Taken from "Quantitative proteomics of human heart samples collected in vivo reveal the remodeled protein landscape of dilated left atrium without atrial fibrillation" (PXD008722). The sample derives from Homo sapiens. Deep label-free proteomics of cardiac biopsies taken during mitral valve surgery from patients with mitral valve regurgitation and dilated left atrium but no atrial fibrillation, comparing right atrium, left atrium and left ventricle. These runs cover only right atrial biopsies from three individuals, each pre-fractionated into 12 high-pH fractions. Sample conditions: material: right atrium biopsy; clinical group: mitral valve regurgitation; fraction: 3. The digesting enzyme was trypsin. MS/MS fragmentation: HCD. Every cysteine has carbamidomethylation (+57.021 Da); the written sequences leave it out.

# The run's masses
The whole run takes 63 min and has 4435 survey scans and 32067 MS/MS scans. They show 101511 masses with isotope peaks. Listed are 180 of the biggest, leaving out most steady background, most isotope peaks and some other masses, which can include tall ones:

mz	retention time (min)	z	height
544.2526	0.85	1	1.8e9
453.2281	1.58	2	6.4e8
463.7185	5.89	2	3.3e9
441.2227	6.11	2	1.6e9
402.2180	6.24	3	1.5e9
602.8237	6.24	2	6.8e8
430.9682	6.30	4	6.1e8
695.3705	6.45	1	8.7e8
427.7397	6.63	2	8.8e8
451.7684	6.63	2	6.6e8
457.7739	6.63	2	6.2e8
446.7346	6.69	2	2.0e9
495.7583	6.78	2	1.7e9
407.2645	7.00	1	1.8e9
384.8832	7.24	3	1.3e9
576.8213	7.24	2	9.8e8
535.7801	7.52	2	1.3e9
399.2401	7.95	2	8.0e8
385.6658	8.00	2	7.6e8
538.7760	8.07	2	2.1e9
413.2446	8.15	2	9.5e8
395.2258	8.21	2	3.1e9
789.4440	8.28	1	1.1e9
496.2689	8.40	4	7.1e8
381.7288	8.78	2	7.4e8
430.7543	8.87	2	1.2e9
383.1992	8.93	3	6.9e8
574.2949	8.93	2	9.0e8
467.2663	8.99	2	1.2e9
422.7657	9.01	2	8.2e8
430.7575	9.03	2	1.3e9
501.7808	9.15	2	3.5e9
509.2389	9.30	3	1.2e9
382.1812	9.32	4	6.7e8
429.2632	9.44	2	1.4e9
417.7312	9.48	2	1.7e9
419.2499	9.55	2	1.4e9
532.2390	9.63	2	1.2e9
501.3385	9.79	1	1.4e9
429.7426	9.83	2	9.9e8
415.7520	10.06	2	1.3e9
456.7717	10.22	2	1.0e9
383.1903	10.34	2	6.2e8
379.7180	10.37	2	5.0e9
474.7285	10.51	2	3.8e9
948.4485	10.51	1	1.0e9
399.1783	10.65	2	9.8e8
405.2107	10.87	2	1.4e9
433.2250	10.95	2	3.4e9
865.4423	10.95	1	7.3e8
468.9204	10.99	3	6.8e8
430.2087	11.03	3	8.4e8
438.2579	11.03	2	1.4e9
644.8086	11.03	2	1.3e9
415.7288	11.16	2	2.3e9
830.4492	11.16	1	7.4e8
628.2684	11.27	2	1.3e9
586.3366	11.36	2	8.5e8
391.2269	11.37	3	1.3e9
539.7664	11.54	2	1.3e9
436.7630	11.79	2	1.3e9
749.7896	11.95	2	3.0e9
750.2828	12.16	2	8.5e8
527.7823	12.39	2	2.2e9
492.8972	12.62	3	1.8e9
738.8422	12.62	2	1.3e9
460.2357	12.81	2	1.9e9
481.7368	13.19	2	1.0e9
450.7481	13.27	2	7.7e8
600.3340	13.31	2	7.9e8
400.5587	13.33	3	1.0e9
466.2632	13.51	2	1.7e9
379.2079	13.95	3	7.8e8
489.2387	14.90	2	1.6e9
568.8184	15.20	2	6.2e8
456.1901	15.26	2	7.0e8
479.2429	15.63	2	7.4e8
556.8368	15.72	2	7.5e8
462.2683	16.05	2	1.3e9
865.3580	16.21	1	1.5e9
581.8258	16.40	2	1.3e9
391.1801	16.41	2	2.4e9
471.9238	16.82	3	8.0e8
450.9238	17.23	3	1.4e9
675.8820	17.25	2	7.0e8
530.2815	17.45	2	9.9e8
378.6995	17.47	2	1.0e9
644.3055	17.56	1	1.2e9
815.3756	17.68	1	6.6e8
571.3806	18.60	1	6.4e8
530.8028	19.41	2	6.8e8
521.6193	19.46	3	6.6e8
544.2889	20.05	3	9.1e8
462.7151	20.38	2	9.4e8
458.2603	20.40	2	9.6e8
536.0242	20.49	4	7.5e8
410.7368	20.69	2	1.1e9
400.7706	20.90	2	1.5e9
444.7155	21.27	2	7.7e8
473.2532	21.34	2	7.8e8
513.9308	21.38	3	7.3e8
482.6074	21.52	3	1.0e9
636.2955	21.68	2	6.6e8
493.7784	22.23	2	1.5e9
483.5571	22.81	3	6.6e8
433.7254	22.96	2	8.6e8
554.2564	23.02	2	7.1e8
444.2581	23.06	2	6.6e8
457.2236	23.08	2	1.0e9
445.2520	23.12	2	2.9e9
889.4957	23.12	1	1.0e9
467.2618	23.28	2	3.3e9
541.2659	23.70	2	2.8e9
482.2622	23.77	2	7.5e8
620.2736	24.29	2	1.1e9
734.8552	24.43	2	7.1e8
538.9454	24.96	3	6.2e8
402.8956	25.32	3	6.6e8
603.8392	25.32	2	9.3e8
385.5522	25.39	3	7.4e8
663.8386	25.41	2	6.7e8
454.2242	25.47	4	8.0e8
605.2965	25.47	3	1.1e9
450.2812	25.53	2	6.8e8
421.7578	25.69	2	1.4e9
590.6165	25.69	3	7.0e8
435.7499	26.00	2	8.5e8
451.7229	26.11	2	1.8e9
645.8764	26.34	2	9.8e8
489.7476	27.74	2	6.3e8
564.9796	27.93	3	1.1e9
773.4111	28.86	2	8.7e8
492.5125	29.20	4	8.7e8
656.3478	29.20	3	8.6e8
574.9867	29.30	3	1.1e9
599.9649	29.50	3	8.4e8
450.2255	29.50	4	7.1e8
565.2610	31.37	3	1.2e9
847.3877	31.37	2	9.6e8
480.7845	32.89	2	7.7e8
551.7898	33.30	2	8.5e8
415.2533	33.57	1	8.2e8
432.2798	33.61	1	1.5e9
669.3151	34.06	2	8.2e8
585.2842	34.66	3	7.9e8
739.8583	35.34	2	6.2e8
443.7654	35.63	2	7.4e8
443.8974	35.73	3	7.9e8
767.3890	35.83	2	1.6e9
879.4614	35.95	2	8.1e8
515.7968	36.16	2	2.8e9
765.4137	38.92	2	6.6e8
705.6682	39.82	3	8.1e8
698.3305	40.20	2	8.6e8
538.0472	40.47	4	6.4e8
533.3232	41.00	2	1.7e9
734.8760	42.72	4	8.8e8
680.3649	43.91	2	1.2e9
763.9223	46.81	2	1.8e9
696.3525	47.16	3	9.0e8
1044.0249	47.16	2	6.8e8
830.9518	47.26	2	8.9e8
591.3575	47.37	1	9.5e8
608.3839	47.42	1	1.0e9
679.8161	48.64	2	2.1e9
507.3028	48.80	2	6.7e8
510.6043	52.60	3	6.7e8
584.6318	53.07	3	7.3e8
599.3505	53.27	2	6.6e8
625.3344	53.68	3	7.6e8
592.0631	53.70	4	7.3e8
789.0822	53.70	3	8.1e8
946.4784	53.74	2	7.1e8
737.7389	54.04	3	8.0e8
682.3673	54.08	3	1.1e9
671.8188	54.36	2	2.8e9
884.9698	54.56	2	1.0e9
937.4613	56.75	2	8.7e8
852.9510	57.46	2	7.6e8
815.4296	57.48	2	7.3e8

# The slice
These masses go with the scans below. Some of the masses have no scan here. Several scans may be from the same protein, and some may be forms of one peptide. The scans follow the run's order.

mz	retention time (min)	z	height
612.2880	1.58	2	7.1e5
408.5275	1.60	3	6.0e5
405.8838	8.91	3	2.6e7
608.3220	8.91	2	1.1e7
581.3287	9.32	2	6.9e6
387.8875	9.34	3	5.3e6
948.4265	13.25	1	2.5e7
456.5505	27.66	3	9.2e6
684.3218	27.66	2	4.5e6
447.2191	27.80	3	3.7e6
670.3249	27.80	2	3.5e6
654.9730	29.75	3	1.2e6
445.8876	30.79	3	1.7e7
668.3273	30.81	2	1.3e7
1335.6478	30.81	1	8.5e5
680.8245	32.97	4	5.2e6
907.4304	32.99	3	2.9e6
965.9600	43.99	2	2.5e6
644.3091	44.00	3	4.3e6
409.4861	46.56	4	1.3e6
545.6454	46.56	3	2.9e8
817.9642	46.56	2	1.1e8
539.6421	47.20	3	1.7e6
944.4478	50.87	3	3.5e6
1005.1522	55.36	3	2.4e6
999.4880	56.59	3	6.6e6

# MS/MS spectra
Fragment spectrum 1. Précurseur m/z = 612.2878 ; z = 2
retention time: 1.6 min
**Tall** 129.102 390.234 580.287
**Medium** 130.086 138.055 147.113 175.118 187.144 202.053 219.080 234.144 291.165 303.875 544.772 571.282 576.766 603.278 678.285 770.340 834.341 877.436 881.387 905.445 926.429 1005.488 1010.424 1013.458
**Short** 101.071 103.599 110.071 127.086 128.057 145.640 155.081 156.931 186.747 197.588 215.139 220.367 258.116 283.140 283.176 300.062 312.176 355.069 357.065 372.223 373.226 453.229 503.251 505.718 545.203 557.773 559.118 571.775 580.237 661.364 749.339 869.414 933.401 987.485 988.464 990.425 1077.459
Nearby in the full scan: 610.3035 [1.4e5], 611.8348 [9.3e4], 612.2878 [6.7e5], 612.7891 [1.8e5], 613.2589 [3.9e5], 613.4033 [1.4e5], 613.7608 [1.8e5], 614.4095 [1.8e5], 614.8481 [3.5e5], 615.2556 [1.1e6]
Proposed sequence: AM(+15.99)QSERDVGSK
Chance of being right: 0.99
From: Integrin alpha-7 (ITGA7, Q13683)
Explained peaks: 147.113: y1 +K; 234.144: y2 +S; 291.165: y3 +G; 390.234: y4 +V; 661.364: y6 +RD; 877.436: y8 +SE; 1005.488: y9 +Q; 503.251: y9²⁺; 576.766: y10²⁺ +M(+15.99); 219.080: b2 +AM(+15.99); 834.341: b7; 933.401: b8 +V; 990.425: b9 +G; 1077.459: b10 +S; 129.102: y1-H2O; 130.086: y1-NH3; 372.223: y4-H2O; 987.485: y9-H2O; 988.464: y9-NH3; 544.772: y10-CH4SO²⁺; 155.081: b2-CH4SO; 283.140: b3-CH4SO; 545.203: b5-H2O; 770.340: b7-CH4SO; 869.414: b8-CH4SO; 926.429: b9-CH4SO; 1013.458: b10-CH4SO; 580.287: parent-CH4SO²⁺; 603.278: parent-H2O²⁺; 101.071: Imm-Q

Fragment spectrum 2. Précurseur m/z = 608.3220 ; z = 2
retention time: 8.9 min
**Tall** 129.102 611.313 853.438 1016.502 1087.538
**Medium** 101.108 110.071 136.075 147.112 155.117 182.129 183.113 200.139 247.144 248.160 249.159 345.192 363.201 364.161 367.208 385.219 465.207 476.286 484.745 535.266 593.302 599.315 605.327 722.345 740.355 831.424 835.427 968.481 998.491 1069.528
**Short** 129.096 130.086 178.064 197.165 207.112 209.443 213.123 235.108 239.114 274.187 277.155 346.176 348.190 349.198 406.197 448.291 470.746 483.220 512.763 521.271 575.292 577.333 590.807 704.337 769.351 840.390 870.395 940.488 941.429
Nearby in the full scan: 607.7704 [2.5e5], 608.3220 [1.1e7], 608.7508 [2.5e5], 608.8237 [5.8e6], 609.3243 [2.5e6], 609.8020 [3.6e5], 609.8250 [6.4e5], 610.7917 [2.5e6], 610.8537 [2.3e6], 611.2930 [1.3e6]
Proposed sequence: KAYLEPEHTK
Chance of being right: 0.99
From: MOB kinase activator 2 (MOB2, Q70IA6)
Explained peaks: 147.112: y1 +K; 248.160: y2 +T; 385.219: y3 +H; 611.313: y5 +PE; 740.355: y6 +E; 853.438: y7 +L; 1016.502: y8 +Y; 1087.538: y9 +A; 200.139: b2 +KA; 363.201: b3 +Y; 476.286: b4 +L; 605.327: b5 +E; 831.424: b7 +PE; 968.481: b8 +H; 484.745: b8²⁺; 1069.528: b9 +T; 535.266: b9²⁺; 129.102: y1-H2O; 130.086: y1-NH3; 367.208: y3-H2O; 593.302: y5-H2O; 722.345: y6-H2O; 835.427: y7-H2O; 998.491: y8-H2O; 182.129: b2-H2O; 183.113: b2-NH3; 345.192: b3-H2O; 346.176: b3-NH3; 101.108: a1; 448.291: a4; 577.333: a5; 940.488: a8; 599.315: parent-H2O²⁺; 207.112: internal AY-CO; 235.108: internal AY; 239.114: internal HT; 249.159: internal YL-CO; 277.155: internal YL; 348.190: internal AYL; 364.161: internal PEH; 406.197: internal YLE; 465.207: internal PEHT; 110.071: Imm-H; 136.075: Imm-Y

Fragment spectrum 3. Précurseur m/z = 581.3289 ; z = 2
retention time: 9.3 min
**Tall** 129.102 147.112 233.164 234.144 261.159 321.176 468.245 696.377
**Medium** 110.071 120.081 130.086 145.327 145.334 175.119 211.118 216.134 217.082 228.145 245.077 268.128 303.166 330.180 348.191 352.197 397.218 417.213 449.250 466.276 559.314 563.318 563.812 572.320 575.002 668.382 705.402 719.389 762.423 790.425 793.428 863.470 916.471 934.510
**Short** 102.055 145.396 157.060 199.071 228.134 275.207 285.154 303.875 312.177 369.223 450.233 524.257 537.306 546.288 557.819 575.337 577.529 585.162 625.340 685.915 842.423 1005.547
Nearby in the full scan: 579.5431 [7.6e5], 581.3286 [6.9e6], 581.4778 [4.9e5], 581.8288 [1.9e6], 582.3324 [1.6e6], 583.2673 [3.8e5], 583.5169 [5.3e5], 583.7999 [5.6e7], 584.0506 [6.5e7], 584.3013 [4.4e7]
Proposed sequence: ARATGPAAPPPR
Chance of being right: 0.99
From: Synemin (SYNM, O15061)
Explained peaks: 175.119: y1 +R; 369.223: y3 +PP; 466.276: y4 +P; 705.402: y7 +PAA; 762.423: y8 +G; 863.470: y9 +T; 934.510: y10 +A; 228.145: b2 +AR; 625.340: b7; 696.377: b8 +A; 793.428: b9 +P; 397.218: b9²⁺; 352.197: y3-NH3; 449.250: y4-NH3; 211.118: b2-NH3; 668.382: a8; 572.320: parent-H2O²⁺

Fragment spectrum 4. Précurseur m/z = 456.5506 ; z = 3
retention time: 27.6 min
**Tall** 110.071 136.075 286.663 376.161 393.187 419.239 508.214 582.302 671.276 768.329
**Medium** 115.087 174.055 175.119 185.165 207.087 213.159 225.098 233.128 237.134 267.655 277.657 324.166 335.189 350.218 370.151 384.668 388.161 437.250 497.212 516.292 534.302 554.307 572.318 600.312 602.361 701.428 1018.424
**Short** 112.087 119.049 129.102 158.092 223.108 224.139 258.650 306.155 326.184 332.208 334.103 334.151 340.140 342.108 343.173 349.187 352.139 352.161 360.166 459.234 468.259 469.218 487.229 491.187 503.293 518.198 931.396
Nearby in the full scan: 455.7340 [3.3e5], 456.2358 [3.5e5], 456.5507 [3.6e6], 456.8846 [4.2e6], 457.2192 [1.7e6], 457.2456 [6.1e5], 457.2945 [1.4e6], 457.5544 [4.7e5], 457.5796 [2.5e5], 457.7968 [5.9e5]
Proposed sequence: LVHSYPYDW(+31.99)R
Chance of being right: 0.90
From: Isoleucine--tRNA ligase, mitochondrial (IARS2, Q9NSE4)
Explained peaks: 175.119: y1 +R; 393.187: y2 +W(+31.99); 508.214: y3 +D; 671.276: y4 +Y; 768.329: y5 +P; 384.668: y5²⁺; 931.396: y6 +Y; 1018.424: y7 +S; 213.159: b2 +LV; 350.218: b3 +H; 437.250: b4 +S; 600.312: b5 +Y; 349.187: b6²⁺ +P; 158.092: y1-NH3; 376.161: y2-NH3; 491.187: y3-NH3; 332.208: b3-H2O; 419.239: b4-H2O; 582.302: b5-H2O; 185.165: a2; 572.318: a5; 207.087: internal HS-H2O; 225.098: internal HS; 237.134: internal VH; 306.155: internal VHS-H2O; 324.166: internal VHS; 334.103: internal DW(+31.99); 370.151: internal HSY-H2O; 388.161: internal HSY; 487.229: internal VHSY; 110.071: Imm-H; 112.087: Imm-R-NH3; 136.075: Imm-Y

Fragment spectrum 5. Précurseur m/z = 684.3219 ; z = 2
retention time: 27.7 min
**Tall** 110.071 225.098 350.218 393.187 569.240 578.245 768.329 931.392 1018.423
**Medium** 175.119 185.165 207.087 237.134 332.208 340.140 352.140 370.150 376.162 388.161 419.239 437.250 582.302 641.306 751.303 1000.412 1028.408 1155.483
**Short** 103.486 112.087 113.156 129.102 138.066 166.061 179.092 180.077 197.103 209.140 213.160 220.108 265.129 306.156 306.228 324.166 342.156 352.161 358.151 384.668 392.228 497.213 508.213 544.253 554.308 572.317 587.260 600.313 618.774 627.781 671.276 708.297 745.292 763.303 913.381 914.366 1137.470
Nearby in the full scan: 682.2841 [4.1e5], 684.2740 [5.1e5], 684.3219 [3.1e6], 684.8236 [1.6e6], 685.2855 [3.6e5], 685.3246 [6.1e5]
The same neutral mass as scan 4, at another charge and at about the same time. Recurring here: scan 4's y1, y2, y3, y4, y5, y5²⁺, y6 and y7.
Proposed sequence: LVHSYPYDW(+31.99)R
Chance of being right: 0.90
From: Isoleucine--tRNA ligase, mitochondrial (IARS2, Q9NSE4)
Explained peaks: 175.119: y1 +R; 393.187: y2 +W(+31.99); 508.213: y3 +D; 671.276: y4 +Y; 768.329: y5 +P; 384.668: y5²⁺; 931.392: y6 +Y; 1018.423: y7 +S; 1155.483: y8 +H; 578.245: y8²⁺; 627.781: y9²⁺ +V; 213.160: b2 +LV; 350.218: b3 +H; 437.250: b4 +S; 600.313: b5 +Y; 376.162: y2-NH3; 751.303: y5-NH3; 913.381: y6-H2O; 914.366: y6-NH3; 1000.412: y7-H2O; 1137.470: y8-H2O; 569.240: y8-H2O²⁺; 618.774: y9-H2O²⁺; 332.208: b3-H2O; 419.239: b4-H2O; 582.302: b5-H2O; 185.165: a2; 572.317: a5; 197.103: internal HS-CO; 207.087: internal HS-H2O; 209.140: internal VH-CO; 225.098: internal HS; 237.134: internal VH; 306.156: internal VHS-H2O; 324.166: internal VHS; 370.150: internal HSY-H2O; 388.161: internal HSY; 110.071: Imm-H; 112.087: Imm-R-NH3

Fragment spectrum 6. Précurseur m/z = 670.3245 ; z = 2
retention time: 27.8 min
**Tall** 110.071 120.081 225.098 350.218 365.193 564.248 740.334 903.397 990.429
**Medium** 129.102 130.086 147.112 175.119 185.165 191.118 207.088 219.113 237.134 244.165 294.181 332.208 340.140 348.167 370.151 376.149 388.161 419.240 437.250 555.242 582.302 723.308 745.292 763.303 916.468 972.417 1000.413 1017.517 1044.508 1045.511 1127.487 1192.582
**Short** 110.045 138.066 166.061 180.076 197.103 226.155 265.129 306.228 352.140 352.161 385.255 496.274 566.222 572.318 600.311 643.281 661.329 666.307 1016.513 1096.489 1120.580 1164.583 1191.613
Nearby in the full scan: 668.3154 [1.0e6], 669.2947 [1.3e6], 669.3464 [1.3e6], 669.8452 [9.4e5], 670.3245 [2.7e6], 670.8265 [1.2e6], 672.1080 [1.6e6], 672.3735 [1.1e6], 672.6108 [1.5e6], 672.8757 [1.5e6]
Against scan 5, the neutral mass is about 27.99 Da lighter. The peaks in common include scan 5's b3, b4, b5 and y1. Moved by the same mass: scan 5's y2 to 365.193, y4 to 643.281, y5 to 740.334, y6 to 903.397, y7 to 990.429.
Proposed sequence: LVHSYPYDW(+3.99)R
Chance of being right: 0.90
From: Isoleucine--tRNA ligase, mitochondrial (IARS2, Q9NSE4)
Explained peaks: 175.119: y1 +R; 365.193: y2 +W(+3.99); 643.281: y4 +YD; 740.334: y5 +P; 903.397: y6 +Y; 990.429: y7 +S; 1127.487: y8 +H; 564.248: y8²⁺; 350.218: b3 +LVH; 437.250: b4 +S; 600.311: b5 +Y; 348.167: y2-NH3; 723.308: y5-NH3; 972.417: y7-H2O; 555.242: y8-H2O²⁺; 332.208: b3-H2O; 419.240: b4-H2O; 582.302: b5-H2O; 185.165: a2; 572.318: a5; 197.103: internal HS-CO; 207.088: internal HS-H2O; 225.098: internal HS; 237.134: internal VH; 370.151: internal HSY-H2O; 376.149: internal PYD; 388.161: internal HSY; 566.222: internal PYDW(+3.99); 110.071: Imm-H

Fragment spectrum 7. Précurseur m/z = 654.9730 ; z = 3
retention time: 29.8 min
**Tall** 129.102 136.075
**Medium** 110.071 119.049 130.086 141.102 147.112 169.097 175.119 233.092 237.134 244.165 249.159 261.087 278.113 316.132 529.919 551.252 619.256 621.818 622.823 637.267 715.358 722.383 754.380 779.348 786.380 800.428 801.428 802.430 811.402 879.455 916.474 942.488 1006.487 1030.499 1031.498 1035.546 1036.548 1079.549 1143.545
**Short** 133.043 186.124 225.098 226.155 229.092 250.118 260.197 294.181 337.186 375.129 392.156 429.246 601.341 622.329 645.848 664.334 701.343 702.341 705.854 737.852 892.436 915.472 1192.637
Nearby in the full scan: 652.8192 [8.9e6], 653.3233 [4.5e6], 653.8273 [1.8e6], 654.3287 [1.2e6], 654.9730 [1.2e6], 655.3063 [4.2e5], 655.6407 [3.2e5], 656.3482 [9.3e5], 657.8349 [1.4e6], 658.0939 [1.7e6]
Proposed sequence: YNNPAM(+15.99)LHNIDQEM(+15.99)LK
Chance of being right: 0.99
From: COP9 signalosome complex subunit 3 (COPS3, Q9UNS2)
Explained peaks: 147.112: y1 +K; 260.197: y2 +L; 664.334: y5 +QEM(+15.99); 892.436: y7 +ID; 1006.487: y8 +N; 1143.545: y9 +H; 702.341: y11²⁺ +M(+15.99)L; 737.852: y12²⁺ +A; 786.380: y13²⁺ +P; 278.113: b2 +YN; 392.156: b3 +N; 129.102: y1-H2O; 130.086: y1-NH3; 715.358: y6-CH4SO; 942.488: y8-CH4SO; 1079.549: y9-CH4SO; 1192.637: y10-CH4SO; 705.854: y12-CH4SO²⁺; 754.380: y13-CH4SO²⁺; 261.087: b2-NH3; 375.129: b3-NH3; 250.118: a2; 141.102: internal PA-CO; 169.097: internal PA; 229.092: internal NN; 316.132: internal PAM(+15.99); 110.071: Imm-H; 136.075: Imm-Y

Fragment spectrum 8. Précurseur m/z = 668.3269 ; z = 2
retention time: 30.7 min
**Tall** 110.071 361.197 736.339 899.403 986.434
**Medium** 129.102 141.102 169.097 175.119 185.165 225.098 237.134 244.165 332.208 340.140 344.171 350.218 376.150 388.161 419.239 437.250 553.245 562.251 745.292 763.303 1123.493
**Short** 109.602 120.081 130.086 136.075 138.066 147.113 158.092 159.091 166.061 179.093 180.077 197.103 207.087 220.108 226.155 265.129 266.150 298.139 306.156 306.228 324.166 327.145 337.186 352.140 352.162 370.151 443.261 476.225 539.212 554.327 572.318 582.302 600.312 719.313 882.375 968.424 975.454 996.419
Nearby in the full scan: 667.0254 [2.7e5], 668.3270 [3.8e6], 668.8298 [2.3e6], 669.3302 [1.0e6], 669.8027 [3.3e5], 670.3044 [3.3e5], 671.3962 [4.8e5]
Against scan 6, the neutral mass is about 4.00 Da lighter. Recurring here: that scan's b3, b4, b5 and y1. Shifted by that mass: that scan's y2 to 361.197, y5 to 736.339, y6 to 899.403, y7 to 986.434, y8 to 1123.493.
Proposed sequence: LVHSYPYDWR
Chance of being right: 0.99
From: Isoleucine--tRNA ligase, mitochondrial (IARS2, Q9NSE4)
Explained peaks: 175.119: y1 +R; 361.197: y2 +W; 476.225: y3 +D; 736.339: y5 +PY; 899.403: y6 +Y; 986.434: y7 +S; 1123.493: y8 +H; 562.251: y8²⁺; 350.218: b3 +LVH; 437.250: b4 +S; 600.312: b5 +Y; 975.454: b8 +PYD; 158.092: y1-NH3; 344.171: y2-NH3; 719.313: y5-NH3; 882.375: y6-NH3; 968.424: y7-H2O; 553.245: y8-H2O²⁺; 332.208: b3-H2O; 419.239: b4-H2O; 582.302: b5-H2O; 185.165: a2; 572.318: a5; 197.103: internal HS-CO; 207.087: internal HS-H2O; 225.098: internal HS; 237.134: internal VH; 306.156: internal VHS-H2O; 324.166: internal VHS; 370.151: internal HSY-H2O; 376.150: internal PYD; 388.161: internal HSY; 539.212: internal YPYD; 110.071: Imm-H; 136.075: Imm-Y; 159.091: Imm-W

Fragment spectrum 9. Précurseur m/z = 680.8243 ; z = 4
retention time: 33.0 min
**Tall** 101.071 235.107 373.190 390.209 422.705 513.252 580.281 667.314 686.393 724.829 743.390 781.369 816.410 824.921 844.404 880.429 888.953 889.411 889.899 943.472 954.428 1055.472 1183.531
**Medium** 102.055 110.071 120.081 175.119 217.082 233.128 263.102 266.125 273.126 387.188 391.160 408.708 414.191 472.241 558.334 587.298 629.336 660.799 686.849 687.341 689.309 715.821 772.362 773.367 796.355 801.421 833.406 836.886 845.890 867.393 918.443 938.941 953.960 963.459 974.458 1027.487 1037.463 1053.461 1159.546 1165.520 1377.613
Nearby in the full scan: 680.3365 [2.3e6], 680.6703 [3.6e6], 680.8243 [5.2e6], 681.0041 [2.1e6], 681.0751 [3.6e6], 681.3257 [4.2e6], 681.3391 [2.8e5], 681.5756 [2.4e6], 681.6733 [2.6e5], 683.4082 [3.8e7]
Proposed sequence: NNRQPYAVSELAGHQTSAESW(+3.99)GTGR
Chance of being right: 0.90
From: Large ribosomal subunit protein uL4 (RPL4, P36578)
Explained peaks: 175.119: y1 +R; 390.209: y4 +GTG; 580.281: y5 +W(+3.99); 667.314: y6 +S; 796.355: y7 +E; 867.393: y8 +A; 954.428: y9 +S; 1055.472: y10 +T; 1183.531: y11 +Q; 660.799: y12²⁺ +H; 1377.613: y13 +G; 689.309: y13²⁺; 724.829: y14²⁺ +A; 781.369: y15²⁺ +L; 845.890: y16²⁺ +E; 889.411: y17²⁺ +S; 938.941: y18²⁺ +V; 974.458: y19²⁺ +A; 513.252: b4; 773.367: b6 +PY; 387.188: b6²⁺; 844.404: b7 +A; 422.705: b7²⁺; 943.472: b8 +V; 472.241: b8²⁺; 1159.546: b10 +SE; 833.406: b15²⁺; 1027.487: b19²⁺; 1037.463: y10-H2O; 1165.520: y11-H2O; 715.821: y14-H2O²⁺; 772.362: y15-H2O²⁺; 836.886: y16-H2O²⁺; 414.191: b7-NH3²⁺; 918.443: b17-H2O²⁺; 953.960: b18-H2O²⁺; 816.410: a7; 217.082: internal SE; 235.107: internal YA; 266.125: internal HQ; 101.071: Imm-Q; 102.055: Imm-E; 110.071: Imm-H

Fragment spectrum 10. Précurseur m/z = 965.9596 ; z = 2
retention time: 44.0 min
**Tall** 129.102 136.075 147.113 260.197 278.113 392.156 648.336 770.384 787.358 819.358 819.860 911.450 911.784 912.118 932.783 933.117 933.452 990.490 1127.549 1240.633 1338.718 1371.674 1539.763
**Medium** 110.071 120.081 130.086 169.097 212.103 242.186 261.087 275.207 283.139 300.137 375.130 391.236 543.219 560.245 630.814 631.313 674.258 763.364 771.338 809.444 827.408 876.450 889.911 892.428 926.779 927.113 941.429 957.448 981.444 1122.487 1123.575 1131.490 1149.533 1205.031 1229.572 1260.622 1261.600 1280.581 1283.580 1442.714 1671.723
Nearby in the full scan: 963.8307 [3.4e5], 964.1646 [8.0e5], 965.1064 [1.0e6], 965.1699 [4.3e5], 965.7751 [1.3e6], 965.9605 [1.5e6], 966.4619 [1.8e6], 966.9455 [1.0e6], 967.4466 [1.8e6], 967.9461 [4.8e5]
Relative to scan 7, the neutral mass is about 31.99 Da lighter. Recurring here: scan 7's b2, b3, y1 and y2. Shifted by that mass, divided by the ion's charge: that scan's y13²⁺ to 770.384.
Proposed sequence: YNNPAMLHNIDQEMLK
Chance of being right: 0.99
From: COP9 signalosome complex subunit 3 (COPS3, Q9UNS2)
Explained peaks: 147.113: y1 +K; 260.197: y2 +L; 391.236: y3 +M; 648.336: y5 +QE; 763.364: y6 +D; 876.450: y7 +I; 990.490: y8 +N; 1127.549: y9 +H; 1240.633: y10 +L; 1371.674: y11 +M; 1442.714: y12 +A; 1539.763: y13 +P; 770.384: y13²⁺; 827.408: y14²⁺ +N; 278.113: b2 +YN; 392.156: b3 +N; 560.245: b5 +PA; 941.429: b8 +MLH; 1283.580: b11 +NID; 1671.723: b14 +QEM; 129.102: y1-H2O; 130.086: y1-NH3; 242.186: y2-H2O; 631.313: y5-NH3; 261.087: b2-NH3; 375.130: b3-NH3; 543.219: b5-NH3; 674.258: b6-NH3; 957.448: parent-NH3²⁺; 169.097: internal PA; 212.103: internal NP; 283.139: internal NPA; 300.137: internal PAM; 110.071: Imm-H; 136.075: Imm-Y

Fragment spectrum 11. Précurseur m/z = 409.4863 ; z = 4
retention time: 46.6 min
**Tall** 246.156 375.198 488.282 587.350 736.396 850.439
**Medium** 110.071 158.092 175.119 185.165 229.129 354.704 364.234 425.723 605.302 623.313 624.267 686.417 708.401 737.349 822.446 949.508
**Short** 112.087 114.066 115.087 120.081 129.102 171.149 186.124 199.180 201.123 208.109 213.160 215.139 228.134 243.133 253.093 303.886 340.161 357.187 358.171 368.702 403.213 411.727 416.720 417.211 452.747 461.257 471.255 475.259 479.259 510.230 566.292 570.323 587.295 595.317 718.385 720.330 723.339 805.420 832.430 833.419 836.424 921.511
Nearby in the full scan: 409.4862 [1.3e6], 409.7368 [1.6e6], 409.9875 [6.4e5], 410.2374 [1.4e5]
Proposed sequence: LLHDSGLNVVVLEAR
Chance of being right: 0.99
From: Amine oxidase [flavin-containing] B (MAOB, P27338)
Explained peaks: 175.119: y1 +R; 246.156: y2 +A; 375.198: y3 +E; 488.282: y4 +L; 587.350: y5 +V; 686.417: y6 +V; 364.234: b3 +LLH; 479.259: b4 +D; 566.292: b5 +S; 623.313: b6 +G; 736.396: b7 +L; 368.702: b7²⁺; 850.439: b8 +N; 425.723: b8²⁺; 949.508: b9 +V; 475.259: b9²⁺; 158.092: y1-NH3; 229.129: y2-NH3; 357.187: y3-H2O; 358.171: y3-NH3; 471.255: y4-NH3; 570.323: y5-NH3; 605.302: b6-H2O; 718.385: b7-H2O; 832.430: b8-H2O; 833.419: b8-NH3; 416.720: b8-H2O²⁺; 417.211: b8-NH3²⁺; 199.180: a2; 595.317: a6; 708.401: a7; 822.446: a8; 921.511: a9; 185.165: internal VL-CO; 213.160: internal VL; 215.139: internal LE-CO; 228.134: internal LN; 243.133: internal LE; 253.093: internal HD; 110.071: Imm-H; 112.087: Imm-R-NH3

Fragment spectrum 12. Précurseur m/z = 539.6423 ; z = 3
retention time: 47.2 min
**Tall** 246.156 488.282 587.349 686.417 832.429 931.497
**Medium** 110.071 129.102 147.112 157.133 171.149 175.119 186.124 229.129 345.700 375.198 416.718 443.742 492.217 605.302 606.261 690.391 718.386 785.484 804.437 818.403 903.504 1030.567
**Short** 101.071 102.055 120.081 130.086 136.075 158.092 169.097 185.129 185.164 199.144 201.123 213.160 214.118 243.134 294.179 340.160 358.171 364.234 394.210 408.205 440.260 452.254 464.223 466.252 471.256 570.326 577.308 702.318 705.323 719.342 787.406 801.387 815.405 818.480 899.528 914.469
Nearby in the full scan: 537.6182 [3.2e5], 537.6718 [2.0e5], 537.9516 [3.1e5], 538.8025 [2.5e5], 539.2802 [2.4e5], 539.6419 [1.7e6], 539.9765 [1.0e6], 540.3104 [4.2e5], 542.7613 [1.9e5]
Against scan 11, the neutral mass is about 18.01 Da lighter. Recurring here: scan 11's b3, y1, y2, y3, y4, y5 and y6. Moved by the same mass, divided by the ion's charge: scan 11's b6 to 605.302, b7 to 718.386, b8 to 832.429, b8²⁺ to 416.718, b9 to 931.497.
Proposed sequence: LLHD(-18.01)SGLNVVVLEAR
Chance of being right: 0.70
Also possible: LLHDS(-18.01)GLNVVVLEAR (prob. 0.20)
Localization is not certain.
From: Amine oxidase [flavin-containing] B (MAOB, P27338)
Explained peaks for the first candidate: 175.119: y1 +R; 246.156: y2 +A; 375.198: y3 +E; 488.282: y4 +L; 587.349: y5 +V; 294.179: y5²⁺; 686.417: y6 +V; 785.484: y7 +V; 899.528: y8 +N; 364.234: b3 +LLH; 605.302: b6 +D(-18.01)SG; 718.386: b7 +L; 832.429: b8 +N; 416.718: b8²⁺; 931.497: b9 +V; 466.252: b9²⁺; 1030.567: b10 +V; 158.092: y1-NH3; 229.129: y2-NH3; 358.171: y3-NH3; 471.256: y4-NH3; 570.326: y5-NH3; 815.405: b8-NH3; 408.205: b8-NH3²⁺; 914.469: b9-NH3; 577.308: a6; 690.391: a7; 804.437: a8; 903.504: a9; 171.149: internal VV-CO; 185.164: internal VL-CO; 186.124: internal NV-CO; 199.144: internal VV; 213.160: internal VL; 214.118: internal NV; 243.134: internal LE; 102.055: Imm-E; 110.071: Imm-H

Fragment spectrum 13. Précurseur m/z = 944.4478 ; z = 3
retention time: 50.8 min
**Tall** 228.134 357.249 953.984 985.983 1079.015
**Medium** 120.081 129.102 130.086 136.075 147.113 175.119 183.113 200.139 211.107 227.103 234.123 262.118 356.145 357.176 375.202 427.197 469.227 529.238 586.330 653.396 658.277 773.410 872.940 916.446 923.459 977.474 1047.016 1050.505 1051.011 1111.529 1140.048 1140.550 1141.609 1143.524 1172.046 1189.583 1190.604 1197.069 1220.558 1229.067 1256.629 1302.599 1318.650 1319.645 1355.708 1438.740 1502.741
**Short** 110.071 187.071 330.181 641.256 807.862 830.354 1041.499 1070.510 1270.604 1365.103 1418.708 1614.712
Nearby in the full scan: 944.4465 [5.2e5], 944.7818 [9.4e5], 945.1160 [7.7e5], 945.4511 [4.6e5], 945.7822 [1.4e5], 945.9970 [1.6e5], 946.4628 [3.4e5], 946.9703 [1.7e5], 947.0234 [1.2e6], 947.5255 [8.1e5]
Proposed sequence: LNFNGEGEPEELM(+15.99)VDNW(+31.99)RPAQPLK
Chance of being right: 0.85
Also possible: none of these (prob. 0.15)
From: Carbonic anhydrase 2 (CA2, P00918)
Explained peaks: 147.113: y1 +K; 357.249: y3 +PL; 653.396: y6 +PAQ; 1141.609: y9 +NW(+31.99)R; 1256.629: y10 +D; 1355.708: y11 +V; 1502.741: y12 +M(+15.99); 872.940: y14²⁺ +EL; 985.983: y16²⁺ +PE; 1050.505: y17²⁺ +E; 1079.015: y18²⁺ +G; 1172.046: y20²⁺ +GE; 1229.067: y21²⁺ +N; 1302.599: y22²⁺ +F; 228.134: b2 +LN; 375.202: b3 +F; 129.102: y1-H2O; 130.086: y1-NH3; 1438.740: y12-CH4SO; 953.984: y16-CH4SO²⁺; 977.474: y16-NH3²⁺; 1041.499: y17-H2O²⁺; 1047.016: y18-CH4SO²⁺; 1070.510: y18-NH3²⁺; 1140.048: y20-CH4SO²⁺; 1197.069: y21-CH4SO²⁺; 1220.558: y21-NH3²⁺; 1270.604: y22-CH4SO²⁺; 211.107: b2-NH3; 529.238: b5-NH3; 658.277: b6-NH3; 200.139: a2; 187.071: internal GE; 227.103: internal EP; 234.123: internal NF-CO; 262.118: internal NF; 356.145: internal EPE; 469.227: internal PEEL; 120.081: Imm-F; 1051.011: y17²⁺ isotope; 1140.550: y20-CH4SO²⁺ isotope

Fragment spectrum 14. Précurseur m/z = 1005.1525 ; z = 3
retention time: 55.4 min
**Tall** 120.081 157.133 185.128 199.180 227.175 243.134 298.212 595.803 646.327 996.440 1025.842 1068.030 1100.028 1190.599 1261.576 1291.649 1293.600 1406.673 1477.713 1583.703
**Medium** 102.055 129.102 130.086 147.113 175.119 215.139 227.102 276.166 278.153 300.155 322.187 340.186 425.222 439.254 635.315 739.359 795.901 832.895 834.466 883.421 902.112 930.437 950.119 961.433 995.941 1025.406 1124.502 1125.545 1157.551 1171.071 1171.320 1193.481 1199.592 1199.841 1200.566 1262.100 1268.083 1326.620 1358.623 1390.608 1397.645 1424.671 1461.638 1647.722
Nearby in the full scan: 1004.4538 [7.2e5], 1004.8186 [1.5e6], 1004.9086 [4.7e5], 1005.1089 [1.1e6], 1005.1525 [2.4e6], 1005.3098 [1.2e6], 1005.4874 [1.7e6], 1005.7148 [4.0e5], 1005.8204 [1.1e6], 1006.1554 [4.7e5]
Proposed sequence: ALLEGESNPEIVIWAEHVENM(+15.99)PSEFR selected as M+1
Chance of being right: 0.99
From: Synemin (SYNM, O15061)
Explained peaks: 175.119: y1 +R; 322.187: y2 +F; 635.315: y5 +PSE; 1124.502: y9; 1390.608: y11 +EH; 1461.638: y12 +A; 1647.722: y13 +W; 930.437: y15²⁺ +VI; 1100.028: y18²⁺ +PEI; 1200.566: y20²⁺ +SN; 1293.600: y22²⁺ +GE; 185.128: b2 +AL; 298.212: b3 +L; 961.433: y8-CH4SO; 1397.645: y12-CH4SO; 1068.030: y18-CH4SO²⁺; 157.133: a2; 300.155: internal LEG; 340.186: internal PEI; 439.254: internal PEIV; 102.055: Imm-E; 120.081: Imm-F

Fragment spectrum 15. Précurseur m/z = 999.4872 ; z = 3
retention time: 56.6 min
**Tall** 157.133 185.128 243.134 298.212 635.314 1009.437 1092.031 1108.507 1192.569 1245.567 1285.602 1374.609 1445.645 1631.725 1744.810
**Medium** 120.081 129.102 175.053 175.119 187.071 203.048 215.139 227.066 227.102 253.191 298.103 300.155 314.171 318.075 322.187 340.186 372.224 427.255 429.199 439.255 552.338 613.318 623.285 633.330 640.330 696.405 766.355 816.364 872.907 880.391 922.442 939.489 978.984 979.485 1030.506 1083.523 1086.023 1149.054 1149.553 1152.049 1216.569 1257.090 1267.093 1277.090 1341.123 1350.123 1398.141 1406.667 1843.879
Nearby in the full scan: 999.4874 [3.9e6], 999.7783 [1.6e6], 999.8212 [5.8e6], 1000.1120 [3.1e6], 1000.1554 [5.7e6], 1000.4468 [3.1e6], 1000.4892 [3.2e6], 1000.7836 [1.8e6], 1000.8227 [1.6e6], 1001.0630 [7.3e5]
Proposed sequence: ALLEGESNPEIVIWAEHVENMPSEFR
Chance of being right: 0.99
From: Synemin (SYNM, O15061)
Explained peaks: 175.119: y1 +R; 322.187: y2 +F; 635.314: y5 +PSE; 766.355: y6 +M; 880.391: y7 +N; 1009.437: y8 +E; 1108.507: y9 +V; 1245.567: y10 +H; 623.285: y10²⁺; 1374.609: y11 +E; 1445.645: y12 +A; 1631.725: y13 +W; 816.364: y13²⁺; 1744.810: y14 +I; 872.907: y14²⁺; 1843.879: y15 +V; 922.442: y15²⁺; 978.984: y16²⁺ +I; 1092.031: y18²⁺ +PE; 1149.054: y19²⁺ +N; 1192.569: y20²⁺ +S; 1257.090: y21²⁺ +E; 1285.602: y22²⁺ +G; 1350.123: y23²⁺ +E; 1406.667: y24²⁺ +L; 185.128: b2 +AL; 298.212: b3 +L; 427.255: b4 +E; 613.318: b6 +GE; 1083.523: y18-NH3²⁺; 1277.090: y22-NH3²⁺; 1341.123: y23-H2O²⁺; 1398.141: y24-NH3²⁺; 157.133: a2; 187.071: internal EG; 215.139: internal LE-CO; 227.102: internal PE; 243.134: internal LE; 300.155: internal LEG; 340.186: internal PEI; 429.199: internal LEGE; 439.255: internal PEIV; 552.338: internal PEIVI; 120.081: Imm-F; 979.485: y16²⁺ isotope; 1149.553: y19²⁺ isotope

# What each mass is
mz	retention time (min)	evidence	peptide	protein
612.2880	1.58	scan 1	AM(+15.99)QSERDVGSK	ITGA7
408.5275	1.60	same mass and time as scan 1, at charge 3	AM(+15.99)QSERDVGSK	ITGA7
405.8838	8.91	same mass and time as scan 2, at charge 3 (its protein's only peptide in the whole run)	KAYLEPEHTK	MOB2 (rests on one peptide)
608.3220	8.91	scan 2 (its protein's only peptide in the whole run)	KAYLEPEHTK	MOB2 (rests on one peptide)
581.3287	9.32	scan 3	ARATGPAAPPPR	SYNM
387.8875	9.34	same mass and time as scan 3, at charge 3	ARATGPAAPPPR	SYNM
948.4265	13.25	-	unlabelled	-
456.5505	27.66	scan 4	LVHSYPYDW(+31.99)R	IARS2
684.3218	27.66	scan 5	LVHSYPYDW(+31.99)R	IARS2
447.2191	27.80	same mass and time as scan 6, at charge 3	LVHSYPYDW(+3.99)R	IARS2
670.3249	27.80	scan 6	LVHSYPYDW(+3.99)R	IARS2
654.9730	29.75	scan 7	YNNPAM(+15.99)LHNIDQEM(+15.99)LK	COPS3
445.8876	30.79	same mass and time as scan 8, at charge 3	LVHSYPYDWR	IARS2
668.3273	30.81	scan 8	LVHSYPYDWR	IARS2
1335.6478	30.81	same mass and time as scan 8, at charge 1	LVHSYPYDWR	IARS2
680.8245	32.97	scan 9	NNRQPYAVSELAGHQTSAESW(+3.99)GTGR	RPL4
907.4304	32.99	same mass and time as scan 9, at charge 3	NNRQPYAVSELAGHQTSAESW(+3.99)GTGR	RPL4
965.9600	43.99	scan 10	YNNPAMLHNIDQEMLK	COPS3
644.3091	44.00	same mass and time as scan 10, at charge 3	YNNPAMLHNIDQEMLK	COPS3
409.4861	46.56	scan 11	LLHDSGLNVVVLEAR	MAOB
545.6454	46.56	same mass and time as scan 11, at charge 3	LLHDSGLNVVVLEAR	MAOB
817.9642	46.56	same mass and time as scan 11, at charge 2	LLHDSGLNVVVLEAR	MAOB
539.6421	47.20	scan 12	LLHD(-18.01)SGLNVVVLEAR (site uncertain)	MAOB
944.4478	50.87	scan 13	LNFNGEGEPEELM(+15.99)VDNW(+31.99)RPAQPLK	CA2
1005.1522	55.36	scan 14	ALLEGESNPEIVIWAEHVENM(+15.99)PSEFR selected as M+1	SYNM
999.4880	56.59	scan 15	ALLEGESNPEIVIWAEHVENMPSEFR	SYNM

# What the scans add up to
- Scans 3, 14 and 15: 2 peptides of Synemin (SYNM, O15061). These scans cover residues 168-179 and 313-338 of its 1565 residues.